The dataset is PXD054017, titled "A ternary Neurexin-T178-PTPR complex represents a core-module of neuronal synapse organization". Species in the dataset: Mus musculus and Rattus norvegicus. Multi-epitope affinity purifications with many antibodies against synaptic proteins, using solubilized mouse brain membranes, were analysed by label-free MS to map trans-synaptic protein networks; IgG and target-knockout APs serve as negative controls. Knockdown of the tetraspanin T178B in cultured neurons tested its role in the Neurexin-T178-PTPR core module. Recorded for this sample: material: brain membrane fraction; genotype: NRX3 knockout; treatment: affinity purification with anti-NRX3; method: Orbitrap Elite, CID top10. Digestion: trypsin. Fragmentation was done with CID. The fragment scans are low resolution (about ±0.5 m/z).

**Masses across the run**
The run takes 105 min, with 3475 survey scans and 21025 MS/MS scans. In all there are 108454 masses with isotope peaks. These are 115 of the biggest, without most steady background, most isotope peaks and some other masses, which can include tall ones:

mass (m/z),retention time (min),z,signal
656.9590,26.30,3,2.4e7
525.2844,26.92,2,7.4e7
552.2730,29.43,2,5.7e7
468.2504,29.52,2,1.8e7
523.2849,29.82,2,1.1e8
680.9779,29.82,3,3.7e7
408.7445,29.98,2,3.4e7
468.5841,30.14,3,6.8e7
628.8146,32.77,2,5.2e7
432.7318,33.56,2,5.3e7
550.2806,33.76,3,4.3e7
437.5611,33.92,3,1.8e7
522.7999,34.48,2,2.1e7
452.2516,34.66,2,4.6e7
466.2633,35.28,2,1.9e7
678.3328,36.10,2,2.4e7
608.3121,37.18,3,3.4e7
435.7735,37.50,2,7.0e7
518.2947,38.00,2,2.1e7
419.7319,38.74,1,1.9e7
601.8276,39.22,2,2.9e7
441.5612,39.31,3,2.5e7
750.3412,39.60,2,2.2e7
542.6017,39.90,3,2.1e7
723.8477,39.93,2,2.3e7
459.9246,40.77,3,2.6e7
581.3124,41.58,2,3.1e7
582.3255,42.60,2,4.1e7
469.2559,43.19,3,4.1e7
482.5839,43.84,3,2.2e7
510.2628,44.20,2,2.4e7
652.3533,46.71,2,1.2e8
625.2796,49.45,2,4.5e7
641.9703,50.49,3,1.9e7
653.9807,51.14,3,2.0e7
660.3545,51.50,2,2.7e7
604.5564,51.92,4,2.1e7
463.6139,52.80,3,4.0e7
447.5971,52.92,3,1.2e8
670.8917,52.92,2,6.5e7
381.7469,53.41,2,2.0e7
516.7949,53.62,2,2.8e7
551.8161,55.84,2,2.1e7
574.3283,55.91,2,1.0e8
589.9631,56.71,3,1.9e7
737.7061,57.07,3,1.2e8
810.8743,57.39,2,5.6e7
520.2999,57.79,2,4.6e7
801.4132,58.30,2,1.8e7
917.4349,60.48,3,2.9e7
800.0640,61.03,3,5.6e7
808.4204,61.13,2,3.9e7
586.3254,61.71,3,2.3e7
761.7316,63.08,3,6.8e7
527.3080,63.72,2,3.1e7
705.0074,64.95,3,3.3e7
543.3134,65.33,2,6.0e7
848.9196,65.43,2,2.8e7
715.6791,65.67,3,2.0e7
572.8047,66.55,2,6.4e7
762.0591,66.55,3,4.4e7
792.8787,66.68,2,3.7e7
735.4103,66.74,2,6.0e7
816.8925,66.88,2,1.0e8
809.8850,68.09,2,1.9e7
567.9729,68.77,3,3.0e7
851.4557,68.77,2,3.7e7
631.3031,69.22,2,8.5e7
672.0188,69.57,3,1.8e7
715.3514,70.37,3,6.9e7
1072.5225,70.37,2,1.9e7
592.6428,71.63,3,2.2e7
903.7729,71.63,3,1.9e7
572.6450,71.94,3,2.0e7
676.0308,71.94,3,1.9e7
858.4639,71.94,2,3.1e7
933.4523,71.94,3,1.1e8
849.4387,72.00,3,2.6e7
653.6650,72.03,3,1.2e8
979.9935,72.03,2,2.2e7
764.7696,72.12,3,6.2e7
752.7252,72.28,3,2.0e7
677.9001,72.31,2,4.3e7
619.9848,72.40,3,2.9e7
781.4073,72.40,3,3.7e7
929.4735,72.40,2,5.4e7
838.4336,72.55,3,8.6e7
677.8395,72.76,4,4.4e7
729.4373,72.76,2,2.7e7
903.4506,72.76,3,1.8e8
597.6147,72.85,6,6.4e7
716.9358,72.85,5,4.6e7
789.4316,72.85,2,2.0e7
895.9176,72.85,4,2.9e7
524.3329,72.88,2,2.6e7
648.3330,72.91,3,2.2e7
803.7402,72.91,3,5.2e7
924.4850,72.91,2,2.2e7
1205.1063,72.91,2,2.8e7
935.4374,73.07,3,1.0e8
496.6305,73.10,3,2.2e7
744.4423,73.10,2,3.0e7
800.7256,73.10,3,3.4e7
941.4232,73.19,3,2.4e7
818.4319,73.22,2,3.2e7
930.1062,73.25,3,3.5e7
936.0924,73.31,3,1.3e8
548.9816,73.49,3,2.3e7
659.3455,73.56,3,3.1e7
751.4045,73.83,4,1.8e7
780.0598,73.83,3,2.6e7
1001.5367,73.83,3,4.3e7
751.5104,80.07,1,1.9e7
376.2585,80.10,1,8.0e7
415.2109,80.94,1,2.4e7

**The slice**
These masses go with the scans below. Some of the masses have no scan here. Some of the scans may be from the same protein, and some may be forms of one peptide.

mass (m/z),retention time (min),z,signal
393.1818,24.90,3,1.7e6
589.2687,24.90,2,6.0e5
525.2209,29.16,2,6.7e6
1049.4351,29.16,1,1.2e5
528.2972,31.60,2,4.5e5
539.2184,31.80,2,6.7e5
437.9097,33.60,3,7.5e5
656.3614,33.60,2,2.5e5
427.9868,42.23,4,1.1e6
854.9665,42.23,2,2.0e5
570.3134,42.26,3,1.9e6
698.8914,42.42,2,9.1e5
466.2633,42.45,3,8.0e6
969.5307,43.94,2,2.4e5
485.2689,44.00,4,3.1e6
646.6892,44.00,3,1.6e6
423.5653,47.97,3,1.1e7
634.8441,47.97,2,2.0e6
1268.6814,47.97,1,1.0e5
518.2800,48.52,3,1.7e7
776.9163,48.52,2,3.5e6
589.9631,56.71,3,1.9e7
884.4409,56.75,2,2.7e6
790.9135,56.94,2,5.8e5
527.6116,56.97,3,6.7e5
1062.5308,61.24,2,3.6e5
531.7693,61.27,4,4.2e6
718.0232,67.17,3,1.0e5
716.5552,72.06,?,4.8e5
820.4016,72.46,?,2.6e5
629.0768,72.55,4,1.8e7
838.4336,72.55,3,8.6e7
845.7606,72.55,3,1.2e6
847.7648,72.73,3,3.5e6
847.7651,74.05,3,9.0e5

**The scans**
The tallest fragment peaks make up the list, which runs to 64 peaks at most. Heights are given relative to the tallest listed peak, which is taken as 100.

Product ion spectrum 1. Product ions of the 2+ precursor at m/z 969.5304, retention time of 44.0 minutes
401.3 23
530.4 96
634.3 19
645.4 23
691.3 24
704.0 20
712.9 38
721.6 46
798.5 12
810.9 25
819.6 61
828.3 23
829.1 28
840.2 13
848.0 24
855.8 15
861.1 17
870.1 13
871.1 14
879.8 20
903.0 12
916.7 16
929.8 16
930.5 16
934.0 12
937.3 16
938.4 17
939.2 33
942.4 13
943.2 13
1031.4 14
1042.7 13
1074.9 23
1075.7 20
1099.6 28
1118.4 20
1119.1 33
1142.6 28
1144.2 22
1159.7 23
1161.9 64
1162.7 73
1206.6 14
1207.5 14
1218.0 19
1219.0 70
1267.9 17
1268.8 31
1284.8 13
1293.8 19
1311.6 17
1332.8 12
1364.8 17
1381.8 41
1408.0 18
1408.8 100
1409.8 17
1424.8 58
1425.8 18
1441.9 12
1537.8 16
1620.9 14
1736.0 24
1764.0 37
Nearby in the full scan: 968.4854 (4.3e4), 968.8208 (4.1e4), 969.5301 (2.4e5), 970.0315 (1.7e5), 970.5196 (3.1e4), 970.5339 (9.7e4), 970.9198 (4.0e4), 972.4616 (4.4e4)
Ions assigned:
ion	m/z
y_3 +LLR	401.3
y_4 +E	530.4
y_5 +D	645.4
y_10	1159.7
y_13 +PGK	1441.9
y_13(2+)	721.6
y_15(2+) +PV	819.6
y_16(2+) +T	870.1
y_17(2+) +Q	934.0
b_13	1293.8
b_14 +D	1408.8
b_15 +E	1537.8
b_17 +LL	1764.0
y_10-NH3	1142.6
y_13-NH3	1424.8
b_7-NH3	634.3
a_17	1736.0
b_14 isotope	1409.8
y_13-NH3 isotope	1425.8
Peptide call: AQTPVPGKGPFGRDELLR
Confidence: 0.99
Protein: Rho guanine nucleotide exchange factor 2 (Arhgef2, Q60875, Mus musculus)

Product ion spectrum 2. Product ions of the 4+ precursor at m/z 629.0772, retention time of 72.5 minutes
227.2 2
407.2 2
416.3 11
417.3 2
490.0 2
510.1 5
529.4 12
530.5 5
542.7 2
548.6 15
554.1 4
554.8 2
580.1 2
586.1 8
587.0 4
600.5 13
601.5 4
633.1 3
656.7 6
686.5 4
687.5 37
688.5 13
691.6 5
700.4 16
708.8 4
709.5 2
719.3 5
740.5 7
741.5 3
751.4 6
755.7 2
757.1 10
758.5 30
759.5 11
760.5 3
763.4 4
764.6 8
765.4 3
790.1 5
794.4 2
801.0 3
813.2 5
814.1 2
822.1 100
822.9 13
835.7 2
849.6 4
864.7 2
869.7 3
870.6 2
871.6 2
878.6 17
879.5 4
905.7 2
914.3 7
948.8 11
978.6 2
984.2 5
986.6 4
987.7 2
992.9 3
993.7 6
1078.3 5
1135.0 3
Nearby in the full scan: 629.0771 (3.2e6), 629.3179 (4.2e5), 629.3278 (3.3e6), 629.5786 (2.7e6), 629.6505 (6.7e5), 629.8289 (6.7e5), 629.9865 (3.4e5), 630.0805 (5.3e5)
Ions assigned:
ion	m/z
y_4	416.3
y_5 +L	529.4
y_6 +A	600.5
y_7 +S	687.5
y_8 +A	758.5
y_10 +DL	986.6
b_2 +IL	227.2
b_8	849.6
b_9 +E	978.6
b_12(2+) +EEY	700.4
b_13(2+) +Q	764.6
b_14(2+) +D	822.1
b_15(2+) +L	878.6
b_20(2+)	1078.3
y_8-H2O	740.5
b_17-H2O(2+)	948.8
y_4 isotope	417.3
y_5 isotope	530.5
y_6 isotope	601.5
y_7 isotope	688.5
y_8 isotope	759.5
y_10 isotope	987.7
Peptide call: ILQNSHGVEEEYQDLASALGLVK
Confidence: 0.99
Protein: Rho guanine nucleotide exchange factor 2 (Arhgef2, Q60875, Mus musculus)

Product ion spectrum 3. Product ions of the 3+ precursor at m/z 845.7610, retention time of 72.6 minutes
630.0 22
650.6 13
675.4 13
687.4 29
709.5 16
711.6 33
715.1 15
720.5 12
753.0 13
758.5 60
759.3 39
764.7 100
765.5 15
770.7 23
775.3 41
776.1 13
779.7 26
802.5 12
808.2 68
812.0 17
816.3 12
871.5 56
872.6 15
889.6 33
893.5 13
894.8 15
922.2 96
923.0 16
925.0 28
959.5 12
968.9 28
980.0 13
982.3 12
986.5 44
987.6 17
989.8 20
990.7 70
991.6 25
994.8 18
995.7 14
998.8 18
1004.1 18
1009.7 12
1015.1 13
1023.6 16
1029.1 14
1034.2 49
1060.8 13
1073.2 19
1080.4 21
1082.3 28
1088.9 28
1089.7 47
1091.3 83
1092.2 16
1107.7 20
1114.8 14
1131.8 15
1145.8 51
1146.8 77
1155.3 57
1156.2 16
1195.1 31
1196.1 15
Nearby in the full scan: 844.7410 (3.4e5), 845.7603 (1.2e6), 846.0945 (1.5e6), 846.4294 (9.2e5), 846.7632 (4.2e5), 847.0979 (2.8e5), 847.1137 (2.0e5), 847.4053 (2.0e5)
Relative to scan 2, this peptide measures about 21.98 Da heavier. Recurring here: that scan's y_7, y_8 and y_10. Moved by the same mass, divided by the ion's charge: scan 2's b_12(2+) to 711.6, b_13(2+) to 775.3, b_15(2+) to 889.6, b_20(2+) to 1088.9.
Ions assigned:
ion	m/z
y_7	687.4
y_8 +A	758.5
y_9 +L	871.5
y_10 +D	986.5
y_13(2+) +E[Cation:Na]YQ	715.1
y_16(2+) +VEE	893.5
y_17(2+) +G	922.2
y_18(2+) +H	990.7
y_19(2+) +S	1034.2
y_20(2+) +N	1091.3
y_21(2+) +Q	1155.3
y_22(3+) +L	808.2
b_11(2+)	630.0
b_12(2+) +Y	711.6
b_13(2+) +Q	775.3
b_15(2+) +DL	889.6
b_16(2+) +A	925.0
b_18(2+) +SA	1004.1
b_20(2+) +LG	1088.9
b_21(2+) +L	1145.8
b_22(2+) +V	1195.1
b_6-H2O	675.4
y_9 isotope	872.6
y_10 isotope	987.6
Peptide call: ILQNSHGVEEEYQDLASALGLVK plus a sodium ion in place of a proton (+21.982 Da), site not determined
Confidence: 0.90
Protein: Rho guanine nucleotide exchange factor 2 (Arhgef2, Q60875, Mus musculus)

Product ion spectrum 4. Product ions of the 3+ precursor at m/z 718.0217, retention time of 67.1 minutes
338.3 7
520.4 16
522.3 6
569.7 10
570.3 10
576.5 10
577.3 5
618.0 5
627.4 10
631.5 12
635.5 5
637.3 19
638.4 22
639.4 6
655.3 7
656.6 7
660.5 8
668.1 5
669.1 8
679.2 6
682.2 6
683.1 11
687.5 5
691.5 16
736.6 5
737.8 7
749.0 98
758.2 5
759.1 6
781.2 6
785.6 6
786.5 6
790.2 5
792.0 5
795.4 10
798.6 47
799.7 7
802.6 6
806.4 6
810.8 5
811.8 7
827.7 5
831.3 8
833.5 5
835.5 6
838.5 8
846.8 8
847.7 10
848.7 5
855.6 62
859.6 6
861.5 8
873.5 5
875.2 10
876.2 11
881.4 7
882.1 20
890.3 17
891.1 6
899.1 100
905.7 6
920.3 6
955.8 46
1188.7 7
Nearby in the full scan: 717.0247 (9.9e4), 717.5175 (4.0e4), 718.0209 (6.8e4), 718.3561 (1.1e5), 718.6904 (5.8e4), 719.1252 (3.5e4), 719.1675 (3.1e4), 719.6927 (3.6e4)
Ions assigned:
ion	m/z
y_5	660.5
y_8(2+) +HEL	520.4
y_9(2+) +V	569.7
y_10(2+) +D	627.4
y_11(2+) +Q	691.5
y_12(2+) +D	749.0
y_13(2+) +V	798.6
y_14(2+) +N	855.6
y_15(2+) +S	899.1
y_16(2+) +L	955.8
y_16(3+)	637.3
b_6	656.6
b_3-H2O	338.3
b_6-H2O	638.4
b_8-H2O	881.4
Peptide call: ELLSNVDQDVHELEK[Formyl]EAR
Confidence: 0.50
Other candidates: other - 0.50
Protein: Rho guanine nucleotide exchange factor 2 (Arhgef2, Q60875, Mus musculus), if the peptide is right

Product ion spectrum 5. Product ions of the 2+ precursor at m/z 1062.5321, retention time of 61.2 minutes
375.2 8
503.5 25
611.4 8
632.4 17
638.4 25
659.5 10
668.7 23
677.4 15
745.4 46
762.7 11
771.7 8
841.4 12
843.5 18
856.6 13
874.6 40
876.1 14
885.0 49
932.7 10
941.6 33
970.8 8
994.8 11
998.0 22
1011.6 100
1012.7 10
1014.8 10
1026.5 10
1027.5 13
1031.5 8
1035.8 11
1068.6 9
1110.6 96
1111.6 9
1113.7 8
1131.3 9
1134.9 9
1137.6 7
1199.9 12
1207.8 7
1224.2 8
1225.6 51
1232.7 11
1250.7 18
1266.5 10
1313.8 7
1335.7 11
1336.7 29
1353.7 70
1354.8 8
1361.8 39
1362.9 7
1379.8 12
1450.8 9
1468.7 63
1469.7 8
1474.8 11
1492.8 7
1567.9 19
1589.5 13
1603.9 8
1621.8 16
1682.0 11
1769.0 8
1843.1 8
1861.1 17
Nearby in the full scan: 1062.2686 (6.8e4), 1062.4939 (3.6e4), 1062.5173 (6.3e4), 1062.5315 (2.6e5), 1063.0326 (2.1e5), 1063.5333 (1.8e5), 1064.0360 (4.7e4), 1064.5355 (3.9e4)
Ions assigned:
ion	m/z
y_3 +EAR	375.2
y_4 +K	503.5
y_5 +E	632.4
y_6 +L	745.4
y_7 +E	874.6
y_8 +H	1011.6
y_9 +V	1110.6
y_10 +D	1225.6
y_11 +Q	1353.7
y_11(2+)	677.4
y_12 +D	1468.7
y_13 +V	1567.9
y_14 +N	1682.0
y_14(2+)	841.4
y_15 +S	1769.0
y_15(2+)	885.0
y_16(2+) +L	941.6
y_17(2+) +L	998.0
b_10	1113.7
b_11 +H	1250.7
b_12 +E	1379.8
b_13 +L	1492.8
b_14 +E	1621.8
y_7-H2O	856.6
y_10-H2O	1207.8
y_11-H2O	1335.7
y_11-NH3	1336.7
y_12-H2O	1450.8
y_16-H2O(2+)	932.7
b_6-H2O	638.4
b_11-H2O	1232.7
b_13-H2O	1474.8
b_14-H2O	1603.9
y_8 isotope	1012.7
y_9 isotope	1111.6
y_11 isotope	1354.8
y_12 isotope	1469.7
Peptide call: ELLSNVDQDVHELEKEAR
Confidence: 0.99
Protein: Rho guanine nucleotide exchange factor 2 (Arhgef2, Q60875, Mus musculus)

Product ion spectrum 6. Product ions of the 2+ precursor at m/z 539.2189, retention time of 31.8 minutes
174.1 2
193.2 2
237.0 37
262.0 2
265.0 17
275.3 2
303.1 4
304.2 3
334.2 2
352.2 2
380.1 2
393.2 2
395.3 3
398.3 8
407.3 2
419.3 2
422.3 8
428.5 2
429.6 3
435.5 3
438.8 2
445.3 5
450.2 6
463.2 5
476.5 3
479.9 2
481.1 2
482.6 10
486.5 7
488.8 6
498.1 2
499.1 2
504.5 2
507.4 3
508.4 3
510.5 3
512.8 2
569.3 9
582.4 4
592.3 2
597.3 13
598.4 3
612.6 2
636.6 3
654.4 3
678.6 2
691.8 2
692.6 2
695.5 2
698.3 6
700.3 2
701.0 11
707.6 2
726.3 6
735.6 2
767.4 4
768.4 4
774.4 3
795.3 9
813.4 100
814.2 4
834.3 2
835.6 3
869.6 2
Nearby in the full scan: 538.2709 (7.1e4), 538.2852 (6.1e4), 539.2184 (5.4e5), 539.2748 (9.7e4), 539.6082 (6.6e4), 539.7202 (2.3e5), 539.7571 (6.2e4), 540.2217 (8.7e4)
Ions assigned:
ion	m/z
y_3 +C[Carbamidomethyl]S[Formyl]R	450.2
y_4 +F	597.3
y_5 +E	726.3
y_6 +S	813.4
b_2 +TY	265.0
b_4 +SE	481.1
y_6-H2O	795.3
b_4-H2O	463.2
a_2	237.0
y_4 isotope	598.4
y_6 isotope	814.2
Peptide call: TYSEFC[Carbamidomethyl]S[Formyl]R
Confidence: 0.80
Other candidates: other - 0.20
Protein: Rho guanine nucleotide exchange factor 2 (Arhgef2, Q60875, Mus musculus), if the peptide is right

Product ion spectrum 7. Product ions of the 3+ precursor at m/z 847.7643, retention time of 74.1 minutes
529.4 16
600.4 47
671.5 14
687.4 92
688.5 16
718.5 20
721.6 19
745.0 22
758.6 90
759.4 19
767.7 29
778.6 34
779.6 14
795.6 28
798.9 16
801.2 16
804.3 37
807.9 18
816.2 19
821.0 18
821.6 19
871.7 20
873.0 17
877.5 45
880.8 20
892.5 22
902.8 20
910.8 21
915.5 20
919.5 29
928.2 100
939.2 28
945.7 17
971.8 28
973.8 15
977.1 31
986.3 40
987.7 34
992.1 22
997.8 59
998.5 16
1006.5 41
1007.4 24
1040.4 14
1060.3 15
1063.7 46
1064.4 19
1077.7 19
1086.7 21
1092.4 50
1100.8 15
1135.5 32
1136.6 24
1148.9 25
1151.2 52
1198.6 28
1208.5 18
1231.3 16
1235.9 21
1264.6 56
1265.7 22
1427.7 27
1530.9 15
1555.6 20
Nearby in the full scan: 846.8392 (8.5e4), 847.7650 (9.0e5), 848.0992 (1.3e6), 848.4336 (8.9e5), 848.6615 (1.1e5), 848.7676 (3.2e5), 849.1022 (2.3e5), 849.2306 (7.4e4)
Ions assigned:
ion	m/z
y_5	529.4
y_6 +A	600.4
y_7 +S	687.4
y_8 +A	758.6
y_9 +L	871.7
b_8	877.5
b_9 +E	1006.5
b_10 +E	1135.5
b_11 +E	1264.6
b_12 +Y	1427.7
b_13 +Q	1555.6
b_13(2+)	778.6
b_15(2+) +DL	892.5
b_16(2+) +A	928.2
b_19(2+) +SAL	1063.7
b_20(2+) +G	1092.4
y_7 isotope	688.5
y_8 isotope	759.4
b_9 isotope	1007.4
b_10 isotope	1136.6
b_11 isotope	1265.7
Peptide call: ILQNS[Formyl]HGVEEEYQDLASALGLVK
Confidence: 0.50
Other candidates: [Formyl]-ILQNSHGVEEEYQDLASALGLVK - 0.35; other - 0.15
Protein: Rho guanine nucleotide exchange factor 2 (Arhgef2, Q60875, Mus musculus)

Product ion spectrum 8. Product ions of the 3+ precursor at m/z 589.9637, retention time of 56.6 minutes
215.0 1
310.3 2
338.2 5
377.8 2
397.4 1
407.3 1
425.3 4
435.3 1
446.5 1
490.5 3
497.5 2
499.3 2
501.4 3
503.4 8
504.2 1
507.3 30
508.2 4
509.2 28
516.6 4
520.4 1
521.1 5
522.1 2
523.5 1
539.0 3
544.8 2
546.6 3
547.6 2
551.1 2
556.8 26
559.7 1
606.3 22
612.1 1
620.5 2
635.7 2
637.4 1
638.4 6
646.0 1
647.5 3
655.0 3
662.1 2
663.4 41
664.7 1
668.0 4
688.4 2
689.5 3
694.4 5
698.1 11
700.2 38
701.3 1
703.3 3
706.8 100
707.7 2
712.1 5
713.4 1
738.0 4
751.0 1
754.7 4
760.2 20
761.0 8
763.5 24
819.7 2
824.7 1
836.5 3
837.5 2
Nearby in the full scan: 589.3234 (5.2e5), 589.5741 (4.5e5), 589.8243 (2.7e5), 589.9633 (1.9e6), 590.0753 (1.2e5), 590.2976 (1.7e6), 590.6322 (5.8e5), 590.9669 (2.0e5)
Relative to scan 5, this peptide measures about 356.18 Da lighter. Shifted by that mass, divided by the ion's charge: scan 5's y_14(2+) to 663.4 (y_11(2+) here), y_15(2+) to 706.8 (y_12(2+) here), y_16(2+) to 763.5 (y_13(2+) here).
Ions assigned:
ion	m/z
y_9(2+)	556.8
y_10(2+) +V	606.3
y_11(2+) +N	663.4
y_12(2+) +S	706.8
y_13(2+) +L	763.5
y_13(3+)	509.2
b_9(2+)	507.3
y_12-H2O(2+)	698.1
y_13-H2O(3+)	503.4
b_3-H2O	338.2
b_4-H2O	425.3
Peptide call: ELLSNVDQDVHELEK
Confidence: 0.99
Protein: Rho guanine nucleotide exchange factor 2 (Arhgef2, Q60875, Mus musculus)

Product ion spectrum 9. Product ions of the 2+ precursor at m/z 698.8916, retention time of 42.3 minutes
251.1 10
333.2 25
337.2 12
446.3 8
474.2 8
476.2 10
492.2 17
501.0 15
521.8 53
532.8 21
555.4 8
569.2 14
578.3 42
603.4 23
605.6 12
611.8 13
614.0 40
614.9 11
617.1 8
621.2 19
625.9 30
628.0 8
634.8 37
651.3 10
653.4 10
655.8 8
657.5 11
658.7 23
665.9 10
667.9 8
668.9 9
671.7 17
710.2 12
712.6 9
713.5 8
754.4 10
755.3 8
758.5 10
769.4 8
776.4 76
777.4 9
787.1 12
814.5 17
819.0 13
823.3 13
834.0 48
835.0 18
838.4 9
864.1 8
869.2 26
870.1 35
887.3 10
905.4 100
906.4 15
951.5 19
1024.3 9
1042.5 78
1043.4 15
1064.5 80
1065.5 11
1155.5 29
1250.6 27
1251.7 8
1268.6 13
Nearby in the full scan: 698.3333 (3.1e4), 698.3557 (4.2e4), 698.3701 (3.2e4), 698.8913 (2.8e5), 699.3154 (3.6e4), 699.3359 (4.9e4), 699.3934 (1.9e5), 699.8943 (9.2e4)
Ions assigned:
ion	m/z
y_2 +WK	333.2
y_3 +L	446.3
y_6 +GC[Carbamidomethyl]L	776.4
y_7 +E	905.4
y_8 +H	1042.5
y_8(2+)	521.8
y_9 +I	1155.5
y_9(2+)	578.3
y_10 +L	1268.6
y_10(2+)	634.8
b_4	492.2
b_5 +E	621.2
b_7 +GC[Carbamidomethyl]	838.4
b_8 +L	951.5
b_8(2+)	476.2
b_9 +L	1064.5
b_9(2+)	532.8
b_10 +W	1250.6
b_3-H2O	337.2
b_4-H2O	474.2
b_5-H2O	603.4
b_10(2+) or y_10-H2O(2+)	625.9
y_6 isotope	777.4
y_7 isotope	906.4
y_8 isotope	1043.4
b_9 isotope	1065.5
Peptide call: KLIHEGC[Carbamidomethyl]LLWK
Confidence: 0.99
Protein: Rho guanine nucleotide exchange factor 2 (Arhgef2, Q60875, Mus musculus)

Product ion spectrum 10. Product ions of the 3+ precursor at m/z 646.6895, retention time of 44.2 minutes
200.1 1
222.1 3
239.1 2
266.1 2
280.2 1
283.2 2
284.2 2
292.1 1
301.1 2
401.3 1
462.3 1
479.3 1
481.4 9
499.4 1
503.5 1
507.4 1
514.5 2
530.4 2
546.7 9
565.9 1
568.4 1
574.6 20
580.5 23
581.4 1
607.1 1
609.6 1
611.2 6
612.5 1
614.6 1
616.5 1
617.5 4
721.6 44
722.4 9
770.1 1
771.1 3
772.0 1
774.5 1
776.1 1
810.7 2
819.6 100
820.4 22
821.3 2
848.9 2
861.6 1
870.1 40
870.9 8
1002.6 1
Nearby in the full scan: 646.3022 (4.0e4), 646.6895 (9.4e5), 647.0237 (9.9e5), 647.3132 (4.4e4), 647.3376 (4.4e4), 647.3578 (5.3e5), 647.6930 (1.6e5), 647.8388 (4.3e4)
Same neutral mass as scan 1, in a different charge state and at about the same time. Shared peaks include scan 1's y_4, y_13(2+), y_15(2+) and y_16(2+).
Ions assigned:
ion	m/z
y_4	530.4
y_13(2+)	721.6
y_13(3+)	481.4
y_14(2+) +V	771.1
y_14(3+)	514.5
y_15(2+) +P	819.6
y_15(3+)	546.7
y_16(2+) +T	870.1
b_3 +AQT	301.1
y_15-H2O(2+)	810.7
y_16-H2O(3+)	574.6
b_3-NH3	284.2
y_10(2+) or y_16(3+)	580.5
Peptide call: AQTPVPGKGPFGRDELLR
Confidence: 0.90
Protein: Rho guanine nucleotide exchange factor 2 (Arhgef2, Q60875, Mus musculus)

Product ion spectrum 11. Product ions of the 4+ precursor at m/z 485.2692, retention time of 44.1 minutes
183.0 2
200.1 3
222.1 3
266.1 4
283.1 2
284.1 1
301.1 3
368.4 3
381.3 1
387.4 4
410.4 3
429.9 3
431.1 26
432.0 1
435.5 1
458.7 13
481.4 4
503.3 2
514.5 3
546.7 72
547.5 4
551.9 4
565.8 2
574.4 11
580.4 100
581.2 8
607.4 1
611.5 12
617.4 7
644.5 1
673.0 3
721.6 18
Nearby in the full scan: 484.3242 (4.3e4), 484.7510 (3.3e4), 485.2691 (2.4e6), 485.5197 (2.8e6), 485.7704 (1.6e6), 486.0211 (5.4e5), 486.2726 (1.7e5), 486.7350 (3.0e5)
Same neutral mass as scan 10, in a different charge state and at about the same time. The peaks in common include scan 10's b_3, y_13(2+), y_14(3+) and y_15(3+).
Ions assigned:
ion	m/z
y_9(2+)	551.9
y_9(3+)	368.4
y_10(2+) +G	580.4
y_12(2+) +GK	673.0
y_13(2+) +P	721.6
y_14(3+) +V	514.5
y_15(3+) +P	546.7
b_2 +AQ	200.1
b_3 +T	301.1
y_16-H2O(3+)	574.4
b_2-NH3	183.0
b_10-H2O(2+) or b_10-NH3(2+)	458.7
Peptide call: AQTPVPGKGPFGRDELLR
Confidence: 0.99
Protein: Rho guanine nucleotide exchange factor 2 (Arhgef2, Q60875, Mus musculus)

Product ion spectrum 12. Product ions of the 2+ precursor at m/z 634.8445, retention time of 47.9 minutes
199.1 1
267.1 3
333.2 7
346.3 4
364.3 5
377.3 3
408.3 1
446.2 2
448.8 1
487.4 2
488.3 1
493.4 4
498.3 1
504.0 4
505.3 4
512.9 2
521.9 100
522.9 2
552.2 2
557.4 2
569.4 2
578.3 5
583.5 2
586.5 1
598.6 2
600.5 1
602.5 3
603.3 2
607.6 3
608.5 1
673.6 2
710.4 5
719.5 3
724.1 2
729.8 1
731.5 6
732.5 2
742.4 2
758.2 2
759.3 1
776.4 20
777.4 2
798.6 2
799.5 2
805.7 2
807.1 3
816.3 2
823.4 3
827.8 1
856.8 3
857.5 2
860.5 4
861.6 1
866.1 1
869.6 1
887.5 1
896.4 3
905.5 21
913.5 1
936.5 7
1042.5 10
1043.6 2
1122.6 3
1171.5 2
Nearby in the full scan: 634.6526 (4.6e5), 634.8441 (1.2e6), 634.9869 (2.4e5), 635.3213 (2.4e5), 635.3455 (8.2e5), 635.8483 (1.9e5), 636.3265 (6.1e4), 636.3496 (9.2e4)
Against scan 9, the neutral mass is about 128.09 Da lighter. The peaks in common include scan 9's y_2, y_3, y_6, y_7, y_8, y_8(2+) and y_9(2+). Shifted by that mass: scan 9's b_4 to 364.3 (b_3 here), b_5 to 493.4 (b_4 here), b_7 to 710.4 (b_6 here), b_8 to 823.4 (b_7 here), b_9 to 936.5 (b_8 here).
Ions assigned:
ion	m/z
y_2 +WK	333.2
y_3 +L	446.2
y_5 +C[Carbamidomethyl]L	719.5
y_6 +G	776.4
y_7 +E	905.5
y_8 +H	1042.5
y_8(2+)	521.9
y_9(2+) +I	578.3
b_3 +LIH	364.3
b_4 +E	493.4
b_6 +GC[Carbamidomethyl]	710.4
b_7 +L	823.4
b_8 +L	936.5
b_9 +W	1122.6
b_3-H2O	346.3
y_6 isotope	777.4
y_8 isotope	1043.6
Peptide call: LIHEGC[Carbamidomethyl]LLWK
Confidence: 0.99
Protein: Rho guanine nucleotide exchange factor 2 (Arhgef2, Q60875, Mus musculus)

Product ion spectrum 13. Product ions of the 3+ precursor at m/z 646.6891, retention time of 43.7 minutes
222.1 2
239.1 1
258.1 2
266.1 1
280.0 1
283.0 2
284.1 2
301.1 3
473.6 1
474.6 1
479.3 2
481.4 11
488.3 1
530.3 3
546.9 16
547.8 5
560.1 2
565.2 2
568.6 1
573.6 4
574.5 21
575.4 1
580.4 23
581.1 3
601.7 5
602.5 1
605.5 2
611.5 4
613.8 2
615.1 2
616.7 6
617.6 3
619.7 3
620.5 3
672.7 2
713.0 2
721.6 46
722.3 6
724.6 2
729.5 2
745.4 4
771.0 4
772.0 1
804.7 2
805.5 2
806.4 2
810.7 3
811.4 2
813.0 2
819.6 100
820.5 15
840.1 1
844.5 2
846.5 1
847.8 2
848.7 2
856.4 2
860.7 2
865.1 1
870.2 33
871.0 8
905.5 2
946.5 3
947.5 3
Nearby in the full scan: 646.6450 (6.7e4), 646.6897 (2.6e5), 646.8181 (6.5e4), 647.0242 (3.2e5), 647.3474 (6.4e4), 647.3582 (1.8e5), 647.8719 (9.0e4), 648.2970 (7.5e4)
The same neutral mass as scan 1, at another charge and at about the same time. Shared peaks include scan 1's y_4, y_13(2+), y_15(2+) and y_16(2+).
Ions assigned:
ion	m/z
y_4	530.3
y_10(2+)	580.4
y_13(2+) +PGK	721.6
y_13(3+)	481.4
y_14(2+) +V	771.0
y_15(2+) +P	819.6
y_15(3+)	546.9
y_16(2+) +T	870.2
b_3 +AQT	301.1
y_16-H2O(3+)	574.5
b_5-H2O	479.3
Peptide call: AQTPVPGKGPFGRDELLR
Confidence: 0.90
Protein: Rho guanine nucleotide exchange factor 2 (Arhgef2, Q60875, Mus musculus)

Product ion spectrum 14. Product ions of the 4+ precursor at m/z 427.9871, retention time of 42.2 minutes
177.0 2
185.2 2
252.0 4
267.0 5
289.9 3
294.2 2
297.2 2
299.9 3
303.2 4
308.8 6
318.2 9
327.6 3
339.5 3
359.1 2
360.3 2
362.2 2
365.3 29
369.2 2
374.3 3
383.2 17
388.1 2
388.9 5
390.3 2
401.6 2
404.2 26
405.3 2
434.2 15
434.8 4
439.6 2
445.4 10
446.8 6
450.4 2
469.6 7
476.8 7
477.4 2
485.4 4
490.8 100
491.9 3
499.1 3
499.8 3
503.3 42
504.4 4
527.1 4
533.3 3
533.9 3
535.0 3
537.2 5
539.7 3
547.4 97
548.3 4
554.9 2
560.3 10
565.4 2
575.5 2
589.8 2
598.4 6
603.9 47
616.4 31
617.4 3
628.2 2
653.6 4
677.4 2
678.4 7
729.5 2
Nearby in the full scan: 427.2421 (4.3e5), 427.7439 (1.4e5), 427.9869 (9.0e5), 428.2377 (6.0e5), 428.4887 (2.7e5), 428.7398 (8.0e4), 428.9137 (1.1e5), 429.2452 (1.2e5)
Ions assigned:
ion	m/z
y_2 +QR	303.2
y_3 +T	404.2
y_4 +V	503.3
y_5 +L	616.4
y_6 +L	729.5
b_2 +RH	294.2
b_4 +GV	450.4
b_7(2+) +QEC[Carbamidomethyl]	434.2
b_8(2+) +I	490.8
b_9(2+) +L	547.4
b_10(2+) +L	603.9
b_5-H2O	560.3
y_6(2+) or b_9(3+)	365.3
y_3 isotope	405.3
y_4 isotope	504.4
y_5 isotope	617.4
Peptide call: RHGVQEC[Carbamidomethyl]ILLVTQR
Confidence: 0.99
Protein: Rho guanine nucleotide exchange factor 2 (Arhgef2, Q60875, Mus musculus)

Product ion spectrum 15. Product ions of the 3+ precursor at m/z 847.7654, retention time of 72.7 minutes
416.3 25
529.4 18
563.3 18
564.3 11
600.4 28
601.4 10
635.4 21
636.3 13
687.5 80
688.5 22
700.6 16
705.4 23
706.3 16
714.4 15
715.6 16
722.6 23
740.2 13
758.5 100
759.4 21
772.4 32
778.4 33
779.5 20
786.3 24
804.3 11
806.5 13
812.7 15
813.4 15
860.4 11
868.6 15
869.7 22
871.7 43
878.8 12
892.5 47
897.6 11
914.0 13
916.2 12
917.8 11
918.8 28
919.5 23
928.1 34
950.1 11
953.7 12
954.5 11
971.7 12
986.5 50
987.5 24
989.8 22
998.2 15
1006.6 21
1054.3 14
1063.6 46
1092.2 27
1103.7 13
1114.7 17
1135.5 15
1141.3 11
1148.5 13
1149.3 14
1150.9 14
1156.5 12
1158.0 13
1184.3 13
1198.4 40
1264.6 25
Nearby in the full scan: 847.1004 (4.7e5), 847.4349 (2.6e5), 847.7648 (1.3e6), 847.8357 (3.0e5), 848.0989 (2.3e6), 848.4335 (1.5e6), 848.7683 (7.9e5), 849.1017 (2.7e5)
Against scan 2, the neutral mass is about 27.99 Da heavier. Shared peaks include that scan's y_4, y_5, y_6, y_7, y_8 and y_10. Shifted by that mass, divided by the ion's charge: that scan's b_12(2+) to 714.4, b_15(2+) to 892.5, b_20(2+) to 1092.2.
Ions assigned:
ion	m/z
y_4	416.3
y_5 +L	529.4
y_6 +A	600.4
y_7 +S	687.5
y_8 +A	758.5
y_9 +L	871.7
y_10 +D	986.5
y_11 +Q	1114.7
y_21(2+)	1158.0
y_21(3+)	772.4
b_10	1135.5
b_11 +E	1264.6
b_12(2+) +Y	714.4
b_15(2+) +QDL	892.5
b_16(2+) +A	928.1
b_17(2+) +S	971.7
b_19(2+) +AL	1063.6
b_20(2+) +G	1092.2
b_21(2+) +L	1148.5
b_22(2+) +V	1198.4
b_7 or b_13(2+)	778.4
y_6 isotope	601.4
y_7 isotope	688.5
y_8 isotope	759.4
y_10 isotope	987.5
Peptide call: ILQNS[Formyl]HGVEEEYQDLASALGLVK
Confidence: 0.75
Other candidates: other - 0.25
Protein: Rho guanine nucleotide exchange factor 2 (Arhgef2, Q60875, Mus musculus), if the peptide is right

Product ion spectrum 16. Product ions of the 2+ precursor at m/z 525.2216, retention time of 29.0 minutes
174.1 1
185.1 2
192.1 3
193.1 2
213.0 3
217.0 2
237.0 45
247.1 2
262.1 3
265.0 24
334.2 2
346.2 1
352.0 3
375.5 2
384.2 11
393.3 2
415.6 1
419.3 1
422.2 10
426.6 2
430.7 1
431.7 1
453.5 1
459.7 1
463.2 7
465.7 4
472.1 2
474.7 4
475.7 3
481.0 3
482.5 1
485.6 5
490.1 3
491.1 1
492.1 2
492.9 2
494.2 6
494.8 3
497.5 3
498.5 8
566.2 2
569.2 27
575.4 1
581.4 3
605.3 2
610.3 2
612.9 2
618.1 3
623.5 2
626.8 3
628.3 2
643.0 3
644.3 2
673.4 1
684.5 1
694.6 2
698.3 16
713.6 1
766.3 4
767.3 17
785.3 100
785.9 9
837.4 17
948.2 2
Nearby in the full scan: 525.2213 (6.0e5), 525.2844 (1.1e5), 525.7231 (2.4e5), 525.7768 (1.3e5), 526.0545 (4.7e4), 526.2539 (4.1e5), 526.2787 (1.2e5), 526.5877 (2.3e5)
Ions assigned:
ion	m/z
y_2 +SR	262.1
y_3 +C[Carbamidomethyl]	422.2
y_4 +F	569.2
y_5 +E	698.3
y_6 +S	785.3
y_7(2+) +Y	474.7
b_2 +TY	265.0
b_3 +S	352.0
y_6-H2O	767.3
y_6-H2O(2+)	384.2
y_7-H2O(2+)	465.7
b_3-H2O	334.2
b_4-H2O	463.2
b_5-H2O	610.3
a_2	237.0
Peptide call: TYSEFC[Carbamidomethyl]SR
Confidence: 0.99
Protein: Rho guanine nucleotide exchange factor 2 (Arhgef2, Q60875, Mus musculus)

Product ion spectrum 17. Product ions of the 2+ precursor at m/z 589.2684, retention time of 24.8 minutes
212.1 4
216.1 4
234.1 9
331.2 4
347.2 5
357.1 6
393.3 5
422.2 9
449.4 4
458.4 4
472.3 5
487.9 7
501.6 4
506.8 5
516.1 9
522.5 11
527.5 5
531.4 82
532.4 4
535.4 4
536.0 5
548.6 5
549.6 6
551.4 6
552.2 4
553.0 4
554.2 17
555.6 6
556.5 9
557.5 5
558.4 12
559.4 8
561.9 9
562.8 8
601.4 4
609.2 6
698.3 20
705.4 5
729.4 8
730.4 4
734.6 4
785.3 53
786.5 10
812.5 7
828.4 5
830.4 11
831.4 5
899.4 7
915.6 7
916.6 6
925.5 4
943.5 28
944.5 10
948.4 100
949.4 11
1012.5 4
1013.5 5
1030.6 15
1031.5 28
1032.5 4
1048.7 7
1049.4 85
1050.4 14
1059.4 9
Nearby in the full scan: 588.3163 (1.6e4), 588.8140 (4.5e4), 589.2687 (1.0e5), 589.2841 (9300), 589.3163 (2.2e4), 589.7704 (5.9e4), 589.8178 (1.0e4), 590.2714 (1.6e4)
Compared with scan 16, the neutral mass is about 128.09 Da heavier. The peaks in common include that scan's y_3, y_5 and y_6. Moved by the same mass: scan 16's b_2 to 393.3 (b_3 here).
Ions assigned:
ion	m/z
y_3 +C[Carbamidomethyl]SR	422.2
y_5 +EF	698.3
y_6 +S	785.3
y_7 +Y	948.4
y_8 +T	1049.4
b_3 +KTY	393.3
b_5 +SE	609.2
y_8-H2O	1031.5
b_7-NH3	899.4
y_6 isotope	786.5
y_7 isotope	949.4
y_8 isotope	1050.4
Peptide call: KTYSEFC[Carbamidomethyl]SR
Confidence: 0.99
Protein: Rho guanine nucleotide exchange factor 2 (Arhgef2, Q60875, Mus musculus)

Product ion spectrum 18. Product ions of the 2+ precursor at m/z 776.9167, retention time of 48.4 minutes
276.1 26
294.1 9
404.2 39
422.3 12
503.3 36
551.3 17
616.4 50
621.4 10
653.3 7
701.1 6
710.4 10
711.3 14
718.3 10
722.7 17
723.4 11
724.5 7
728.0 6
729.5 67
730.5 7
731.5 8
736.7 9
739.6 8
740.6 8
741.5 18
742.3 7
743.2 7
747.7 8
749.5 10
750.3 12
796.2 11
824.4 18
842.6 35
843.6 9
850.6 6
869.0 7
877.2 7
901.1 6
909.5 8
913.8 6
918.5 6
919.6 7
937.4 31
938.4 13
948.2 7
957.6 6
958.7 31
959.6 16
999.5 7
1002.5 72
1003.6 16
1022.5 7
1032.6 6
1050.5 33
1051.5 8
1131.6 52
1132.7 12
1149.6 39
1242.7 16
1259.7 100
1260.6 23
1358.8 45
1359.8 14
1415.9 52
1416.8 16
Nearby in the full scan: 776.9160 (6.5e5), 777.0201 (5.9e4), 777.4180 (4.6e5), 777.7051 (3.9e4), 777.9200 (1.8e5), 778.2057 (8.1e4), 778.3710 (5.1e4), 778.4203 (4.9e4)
Relative to scan 14, the neutral mass is about 156.10 Da lighter. The peaks in common include scan 14's y_3, y_4, y_5 and y_6. Moved by the same mass: scan 14's b_4 to 294.1 (b_3 here).
Ions assigned:
ion	m/z
y_3 +TQR	404.2
y_4 +V	503.3
y_5 +L	616.4
y_6 +L	729.5
y_7 +I	842.6
y_8 +C[Carbamidomethyl]	1002.5
y_9 +E	1131.6
y_10 +Q	1259.7
y_11 +V	1358.8
y_12 +G	1415.9
b_3 +HGV	294.1
b_4 +Q	422.3
b_5 +E	551.3
b_6 +C[Carbamidomethyl]	711.3
b_7 +I	824.4
b_8 +L	937.4
b_9 +L	1050.5
b_10 +V	1149.6
y_10-NH3	1242.7
y_10-H2O(2+)	621.4
b_3-H2O	276.1
b_8-H2O	919.6
b_9-H2O	1032.6
a_8	909.5
a_9	1022.5
y_6 isotope	730.5
y_7 isotope	843.6
b_8 isotope	938.4
y_8 isotope	1003.6
b_9 isotope	1051.5
y_9 isotope	1132.7
y_10 isotope	1260.6
y_11 isotope	1359.8
y_12 isotope	1416.8
Peptide call: HGVQEC[Carbamidomethyl]ILLVTQR
Confidence: 0.99
Protein: Rho guanine nucleotide exchange factor 2 (Arhgef2, Q60875, Mus musculus)

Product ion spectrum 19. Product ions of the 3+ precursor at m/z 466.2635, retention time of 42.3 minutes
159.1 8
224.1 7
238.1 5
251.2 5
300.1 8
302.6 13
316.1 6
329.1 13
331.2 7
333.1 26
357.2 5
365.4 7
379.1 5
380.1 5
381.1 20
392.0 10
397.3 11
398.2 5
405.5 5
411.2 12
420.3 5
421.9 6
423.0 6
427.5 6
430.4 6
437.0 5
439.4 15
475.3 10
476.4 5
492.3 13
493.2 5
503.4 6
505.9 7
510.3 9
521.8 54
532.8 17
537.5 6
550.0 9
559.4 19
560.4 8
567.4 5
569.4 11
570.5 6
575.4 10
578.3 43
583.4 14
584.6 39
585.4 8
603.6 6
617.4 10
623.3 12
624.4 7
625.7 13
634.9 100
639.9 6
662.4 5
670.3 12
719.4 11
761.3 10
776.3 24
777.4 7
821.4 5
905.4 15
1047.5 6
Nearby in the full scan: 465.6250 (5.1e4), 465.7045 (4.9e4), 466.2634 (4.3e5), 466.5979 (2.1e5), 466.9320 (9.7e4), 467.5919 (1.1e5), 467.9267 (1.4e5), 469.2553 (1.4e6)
The same neutral mass as scan 9, in a different charge state and at about the same time. Recurring here: that scan's b_4, b_9(2+), y_2, y_6, y_7, y_8(2+), y_9(2+) and y_10(2+).
Ions assigned:
ion	m/z
y_2 +WK	333.1
y_4 +LL	559.4
y_5 +C[Carbamidomethyl]	719.4
y_6 +G	776.3
y_7 +E	905.4
y_8(2+) +H	521.8
y_9(2+) +I	578.3
y_10(2+) +L	634.9
b_4	492.3
b_9(2+)	532.8
y_2-NH3	316.1
y_9-H2O(2+)	569.4
b_4-NH3	475.3
b_9-NH3	1047.5
b_5-NH3(2+) or b_5-H2O(2+)	302.6
b_7-NH3(2+) or b_7-H2O(2+)	411.2
b_10(2+) or y_10-H2O(2+)	625.7
W immonium	159.1
b_4 isotope	493.2
y_4 isotope	560.4
y_6 isotope	777.4
Peptide call: KLIHEGC[Carbamidomethyl]LLWK
Confidence: 0.99
Protein: Rho guanine nucleotide exchange factor 2 (Arhgef2, Q60875, Mus musculus)

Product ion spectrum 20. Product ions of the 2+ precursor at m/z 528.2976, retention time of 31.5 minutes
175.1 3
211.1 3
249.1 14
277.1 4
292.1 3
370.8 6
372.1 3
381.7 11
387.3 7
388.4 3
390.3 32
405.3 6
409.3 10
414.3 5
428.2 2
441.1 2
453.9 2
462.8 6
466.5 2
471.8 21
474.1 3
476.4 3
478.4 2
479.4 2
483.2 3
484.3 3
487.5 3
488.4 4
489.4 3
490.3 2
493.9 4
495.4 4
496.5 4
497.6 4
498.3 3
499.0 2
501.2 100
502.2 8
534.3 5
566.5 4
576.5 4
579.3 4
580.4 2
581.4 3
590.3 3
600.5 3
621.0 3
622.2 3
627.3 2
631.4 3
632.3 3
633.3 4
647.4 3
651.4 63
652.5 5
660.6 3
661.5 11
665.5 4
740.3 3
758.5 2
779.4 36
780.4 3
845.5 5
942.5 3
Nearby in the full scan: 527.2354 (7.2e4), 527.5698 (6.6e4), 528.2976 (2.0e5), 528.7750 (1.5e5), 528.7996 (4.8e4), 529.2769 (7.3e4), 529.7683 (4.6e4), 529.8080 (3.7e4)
Ions assigned:
ion	m/z
y_1 +R	175.1
y_3 +YA	409.3
y_5 +EL	651.4
y_6 +K	779.4
y_6(2+)	390.3
y_7 +Y	942.5
y_7(2+)	471.8
b_2 +LY	277.1
b_3 +K	405.3
b_4 +E	534.3
b_5 +L	647.4
b_3-H2O	387.3
a_2	249.1
y_6-H2O(2+) or y_6-NH3(2+)	381.7
y_5 isotope	652.5
y_6 isotope	780.4
Peptide call: LYKELYAR
Confidence: 0.99
Protein: Rho guanine nucleotide exchange factor 2 (Arhgef2, Q60875, Mus musculus)

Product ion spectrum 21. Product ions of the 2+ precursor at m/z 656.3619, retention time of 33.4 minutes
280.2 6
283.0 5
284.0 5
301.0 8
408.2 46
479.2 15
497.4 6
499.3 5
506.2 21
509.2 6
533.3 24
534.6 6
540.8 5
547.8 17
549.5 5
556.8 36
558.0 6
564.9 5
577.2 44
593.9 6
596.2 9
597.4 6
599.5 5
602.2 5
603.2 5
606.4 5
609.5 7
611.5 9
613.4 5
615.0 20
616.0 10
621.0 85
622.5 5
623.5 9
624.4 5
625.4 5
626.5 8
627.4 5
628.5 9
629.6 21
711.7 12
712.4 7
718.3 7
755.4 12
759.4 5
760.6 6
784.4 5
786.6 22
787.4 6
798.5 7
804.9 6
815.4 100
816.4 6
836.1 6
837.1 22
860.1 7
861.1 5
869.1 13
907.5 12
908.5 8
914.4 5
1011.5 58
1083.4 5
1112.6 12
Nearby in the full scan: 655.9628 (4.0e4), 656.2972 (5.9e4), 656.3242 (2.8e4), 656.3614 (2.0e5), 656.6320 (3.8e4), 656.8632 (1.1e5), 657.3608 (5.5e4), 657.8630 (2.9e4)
Compared with scan 13, the neutral mass is about 626.34 Da lighter. The peaks in common include that scan's b_3. Moved by the same mass, divided by the ion's charge: that scan's y_13(2+) to 408.2 (y_8(2+) here), y_15(2+) to 506.2 (y_10(2+) here), y_16(2+) to 556.8 (y_11(2+) here).
Ions assigned:
ion	m/z
y_5	533.3
y_7 +GK	718.3
y_8 +P	815.4
y_8(2+)	408.2
y_9 +V	914.4
y_10 +P	1011.5
y_10(2+)	506.2
y_11 +T	1112.6
y_11(2+)	556.8
y_12(2+) +Q	621.0
b_3 +AQT	301.0
b_5 +PV	497.4
y_8-NH3	798.5
y_11-H2O(2+)	547.8
b_3-H2O	283.0
b_5-H2O	479.2
b_6-NH3	577.2
y_8 isotope	816.4
Peptide call: AQTPVPGKGPFGR
Confidence: 0.99
Protein: Rho guanine nucleotide exchange factor 2 (Arhgef2, Q60875, Mus musculus)

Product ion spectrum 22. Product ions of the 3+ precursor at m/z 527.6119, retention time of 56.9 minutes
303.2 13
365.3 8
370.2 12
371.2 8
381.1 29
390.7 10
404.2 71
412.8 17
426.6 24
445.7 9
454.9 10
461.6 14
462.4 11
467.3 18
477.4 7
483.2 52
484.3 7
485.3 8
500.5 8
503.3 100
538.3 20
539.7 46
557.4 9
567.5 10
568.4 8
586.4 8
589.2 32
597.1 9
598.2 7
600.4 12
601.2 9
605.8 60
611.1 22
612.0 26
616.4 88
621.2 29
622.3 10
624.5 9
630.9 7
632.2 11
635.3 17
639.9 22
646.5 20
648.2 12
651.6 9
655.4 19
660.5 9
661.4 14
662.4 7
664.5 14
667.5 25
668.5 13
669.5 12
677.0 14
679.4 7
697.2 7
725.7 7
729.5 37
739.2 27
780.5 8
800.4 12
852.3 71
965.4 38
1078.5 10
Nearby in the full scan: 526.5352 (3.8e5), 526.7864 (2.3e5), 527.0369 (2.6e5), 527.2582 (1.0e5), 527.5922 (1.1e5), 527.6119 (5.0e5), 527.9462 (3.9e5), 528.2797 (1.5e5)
Compared with scan 18, this peptide measures about 28.00 Da heavier. Shared peaks include scan 18's y_3, y_4, y_5 and y_6. Shifted by that mass: scan 18's b_6 to 739.2, b_7 to 852.3, b_8 to 965.4, b_9 to 1078.5.
Ions assigned:
ion	m/z
y_2 +QR	303.2
y_3 +T	404.2
y_4 +V	503.3
y_5 +L	616.4
y_6 +L	729.5
y_6(2+)	365.3
b_6	739.2
b_6(2+)	370.2
b_7 +I	852.3
b_7(2+)	426.6
b_8 +L	965.4
b_8(2+)	483.2
b_9 +L	1078.5
b_9(2+)	539.7
b_10(2+) +V	589.2
b_11(2+) +T	639.9
y_4-H2O	485.3
Peptide call: [Formyl]-HGVQEC[Carbamidomethyl]ILLVTQR
Confidence: 0.75
Other candidates: other - 0.25
Protein: Rho guanine nucleotide exchange factor 2 (Arhgef2, Q60875, Mus musculus), if the peptide is right

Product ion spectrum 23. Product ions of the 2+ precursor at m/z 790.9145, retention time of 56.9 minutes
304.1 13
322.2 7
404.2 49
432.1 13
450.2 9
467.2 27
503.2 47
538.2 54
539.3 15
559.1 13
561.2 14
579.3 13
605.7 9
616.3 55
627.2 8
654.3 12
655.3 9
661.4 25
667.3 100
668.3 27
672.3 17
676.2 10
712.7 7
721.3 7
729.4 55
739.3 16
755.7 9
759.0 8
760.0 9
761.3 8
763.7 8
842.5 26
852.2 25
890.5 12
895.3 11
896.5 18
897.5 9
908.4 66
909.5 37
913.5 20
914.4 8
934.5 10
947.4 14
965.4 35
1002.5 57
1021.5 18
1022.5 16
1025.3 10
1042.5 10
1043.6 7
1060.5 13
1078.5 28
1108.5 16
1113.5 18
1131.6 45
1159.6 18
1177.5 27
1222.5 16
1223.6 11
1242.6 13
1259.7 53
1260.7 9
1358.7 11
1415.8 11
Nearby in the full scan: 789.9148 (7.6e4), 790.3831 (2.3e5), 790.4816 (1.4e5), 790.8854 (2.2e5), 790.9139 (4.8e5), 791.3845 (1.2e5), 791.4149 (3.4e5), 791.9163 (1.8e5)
Compared with scan 18, this peptide measures about 28.00 Da heavier. Recurring here: that scan's y_5, y_6, y_7, y_8, y_9, y_10, y_11 and y_12. Moved by the same mass: scan 18's b_3 to 322.2, b_4 to 450.2, b_5 to 579.3, b_6 to 739.3, b_7 to 852.2.
Ions assigned:
ion	m/z
y_3 +TQR	404.2
y_4 +V	503.2
y_5 +L	616.3
y_6 +L	729.4
y_7 +I	842.5
y_8 +C[Carbamidomethyl]	1002.5
y_9 +E	1131.6
y_10 +Q	1259.7
y_11 +V	1358.7
y_12 +G	1415.8
b_3 +[Formyl]-HGV	322.2
b_4 +Q	450.2
b_5 +E	579.3
b_6 +C[Carbamidomethyl]	739.3
b_7 +I	852.2
b_8 +L	965.4
b_9 +L	1078.5
b_10 +V	1177.5
y_10-NH3	1242.6
b_3-H2O	304.1
b_4-H2O	432.1
b_5-H2O	561.2
b_6-H2O	721.3
b_8-H2O	947.4
b_9-H2O	1060.5
b_10-H2O	1159.6
y_10 isotope	1260.7
Peptide call: [Formyl]-HGVQEC[Carbamidomethyl]ILLVTQR
Confidence: 0.85
Other candidates: other - 0.15
Protein: Rho guanine nucleotide exchange factor 2 (Arhgef2, Q60875, Mus musculus)

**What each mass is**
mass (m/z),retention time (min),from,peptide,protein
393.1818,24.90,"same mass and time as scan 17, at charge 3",KTYSEFC[Carbamidomethyl]SR,Arhgef2
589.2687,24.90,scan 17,KTYSEFC[Carbamidomethyl]SR,Arhgef2
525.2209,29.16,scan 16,TYSEFC[Carbamidomethyl]SR,Arhgef2
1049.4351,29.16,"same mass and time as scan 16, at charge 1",TYSEFC[Carbamidomethyl]SR,Arhgef2
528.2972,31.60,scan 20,LYKELYAR,Arhgef2
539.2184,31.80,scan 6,TYSEFC[Carbamidomethyl]S[Formyl]R (uncertain),"Arhgef2, if the peptide is right"
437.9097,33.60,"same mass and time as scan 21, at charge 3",AQTPVPGKGPFGR,Arhgef2
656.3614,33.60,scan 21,AQTPVPGKGPFGR,Arhgef2
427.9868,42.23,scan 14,RHGVQEC[Carbamidomethyl]ILLVTQR,Arhgef2
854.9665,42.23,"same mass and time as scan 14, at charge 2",RHGVQEC[Carbamidomethyl]ILLVTQR,Arhgef2
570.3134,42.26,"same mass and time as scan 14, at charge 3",RHGVQEC[Carbamidomethyl]ILLVTQR,Arhgef2
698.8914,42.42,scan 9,KLIHEGC[Carbamidomethyl]LLWK,Arhgef2
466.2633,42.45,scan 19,KLIHEGC[Carbamidomethyl]LLWK,Arhgef2
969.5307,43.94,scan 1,AQTPVPGKGPFGRDELLR,Arhgef2
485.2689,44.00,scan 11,AQTPVPGKGPFGRDELLR,Arhgef2
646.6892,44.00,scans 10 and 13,AQTPVPGKGPFGRDELLR,Arhgef2
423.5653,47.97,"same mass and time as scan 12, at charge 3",LIHEGC[Carbamidomethyl]LLWK,Arhgef2
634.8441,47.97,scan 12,LIHEGC[Carbamidomethyl]LLWK,Arhgef2
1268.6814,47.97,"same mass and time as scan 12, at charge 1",LIHEGC[Carbamidomethyl]LLWK,Arhgef2
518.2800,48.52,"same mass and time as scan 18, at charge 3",HGVQEC[Carbamidomethyl]ILLVTQR,Arhgef2
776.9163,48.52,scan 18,HGVQEC[Carbamidomethyl]ILLVTQR,Arhgef2
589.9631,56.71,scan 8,ELLSNVDQDVHELEK,Arhgef2
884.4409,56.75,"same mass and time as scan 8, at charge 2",ELLSNVDQDVHELEK,Arhgef2
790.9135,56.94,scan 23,[Formyl]-HGVQEC[Carbamidomethyl]ILLVTQR,Arhgef2
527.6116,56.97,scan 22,[Formyl]-HGVQEC[Carbamidomethyl]ILLVTQR (uncertain),"Arhgef2, if the peptide is right"
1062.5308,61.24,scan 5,ELLSNVDQDVHELEKEAR,Arhgef2
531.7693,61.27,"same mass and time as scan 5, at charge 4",ELLSNVDQDVHELEKEAR,Arhgef2
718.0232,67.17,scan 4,ELLSNVDQDVHELEK[Formyl]EAR (uncertain),"Arhgef2, if the peptide is right"
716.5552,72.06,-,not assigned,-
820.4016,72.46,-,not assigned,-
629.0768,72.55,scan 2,ILQNSHGVEEEYQDLASALGLVK,Arhgef2
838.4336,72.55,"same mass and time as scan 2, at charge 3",ILQNSHGVEEEYQDLASALGLVK,Arhgef2
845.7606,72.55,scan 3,"ILQNSHGVEEEYQDLASALGLVK, carrying a sodium ion in place of a proton (+21.982 Da) at an undetermined site",Arhgef2
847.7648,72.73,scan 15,ILQNS[Formyl]HGVEEEYQDLASALGLVK (uncertain),"Arhgef2, if the peptide is right"
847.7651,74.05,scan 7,ILQNS[Formyl]HGVEEEYQDLASALGLVK (site uncertain),Arhgef2

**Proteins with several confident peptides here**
- Scans 1, 2, 3, 5, 7, 8, 9, 10, 11, 12, 13, 14, 16, 17, 18, 19, 20, 21 and 23: 12 peptides of Rho guanine nucleotide exchange factor 2 (Arhgef2, Q60875, Mus musculus). These scans cover residues 337-345, 352-359, 378-391, 402-442, 454-471 and 473-483 of its 985 residues. Scans 4, 6, 15 and 22 may belong here too.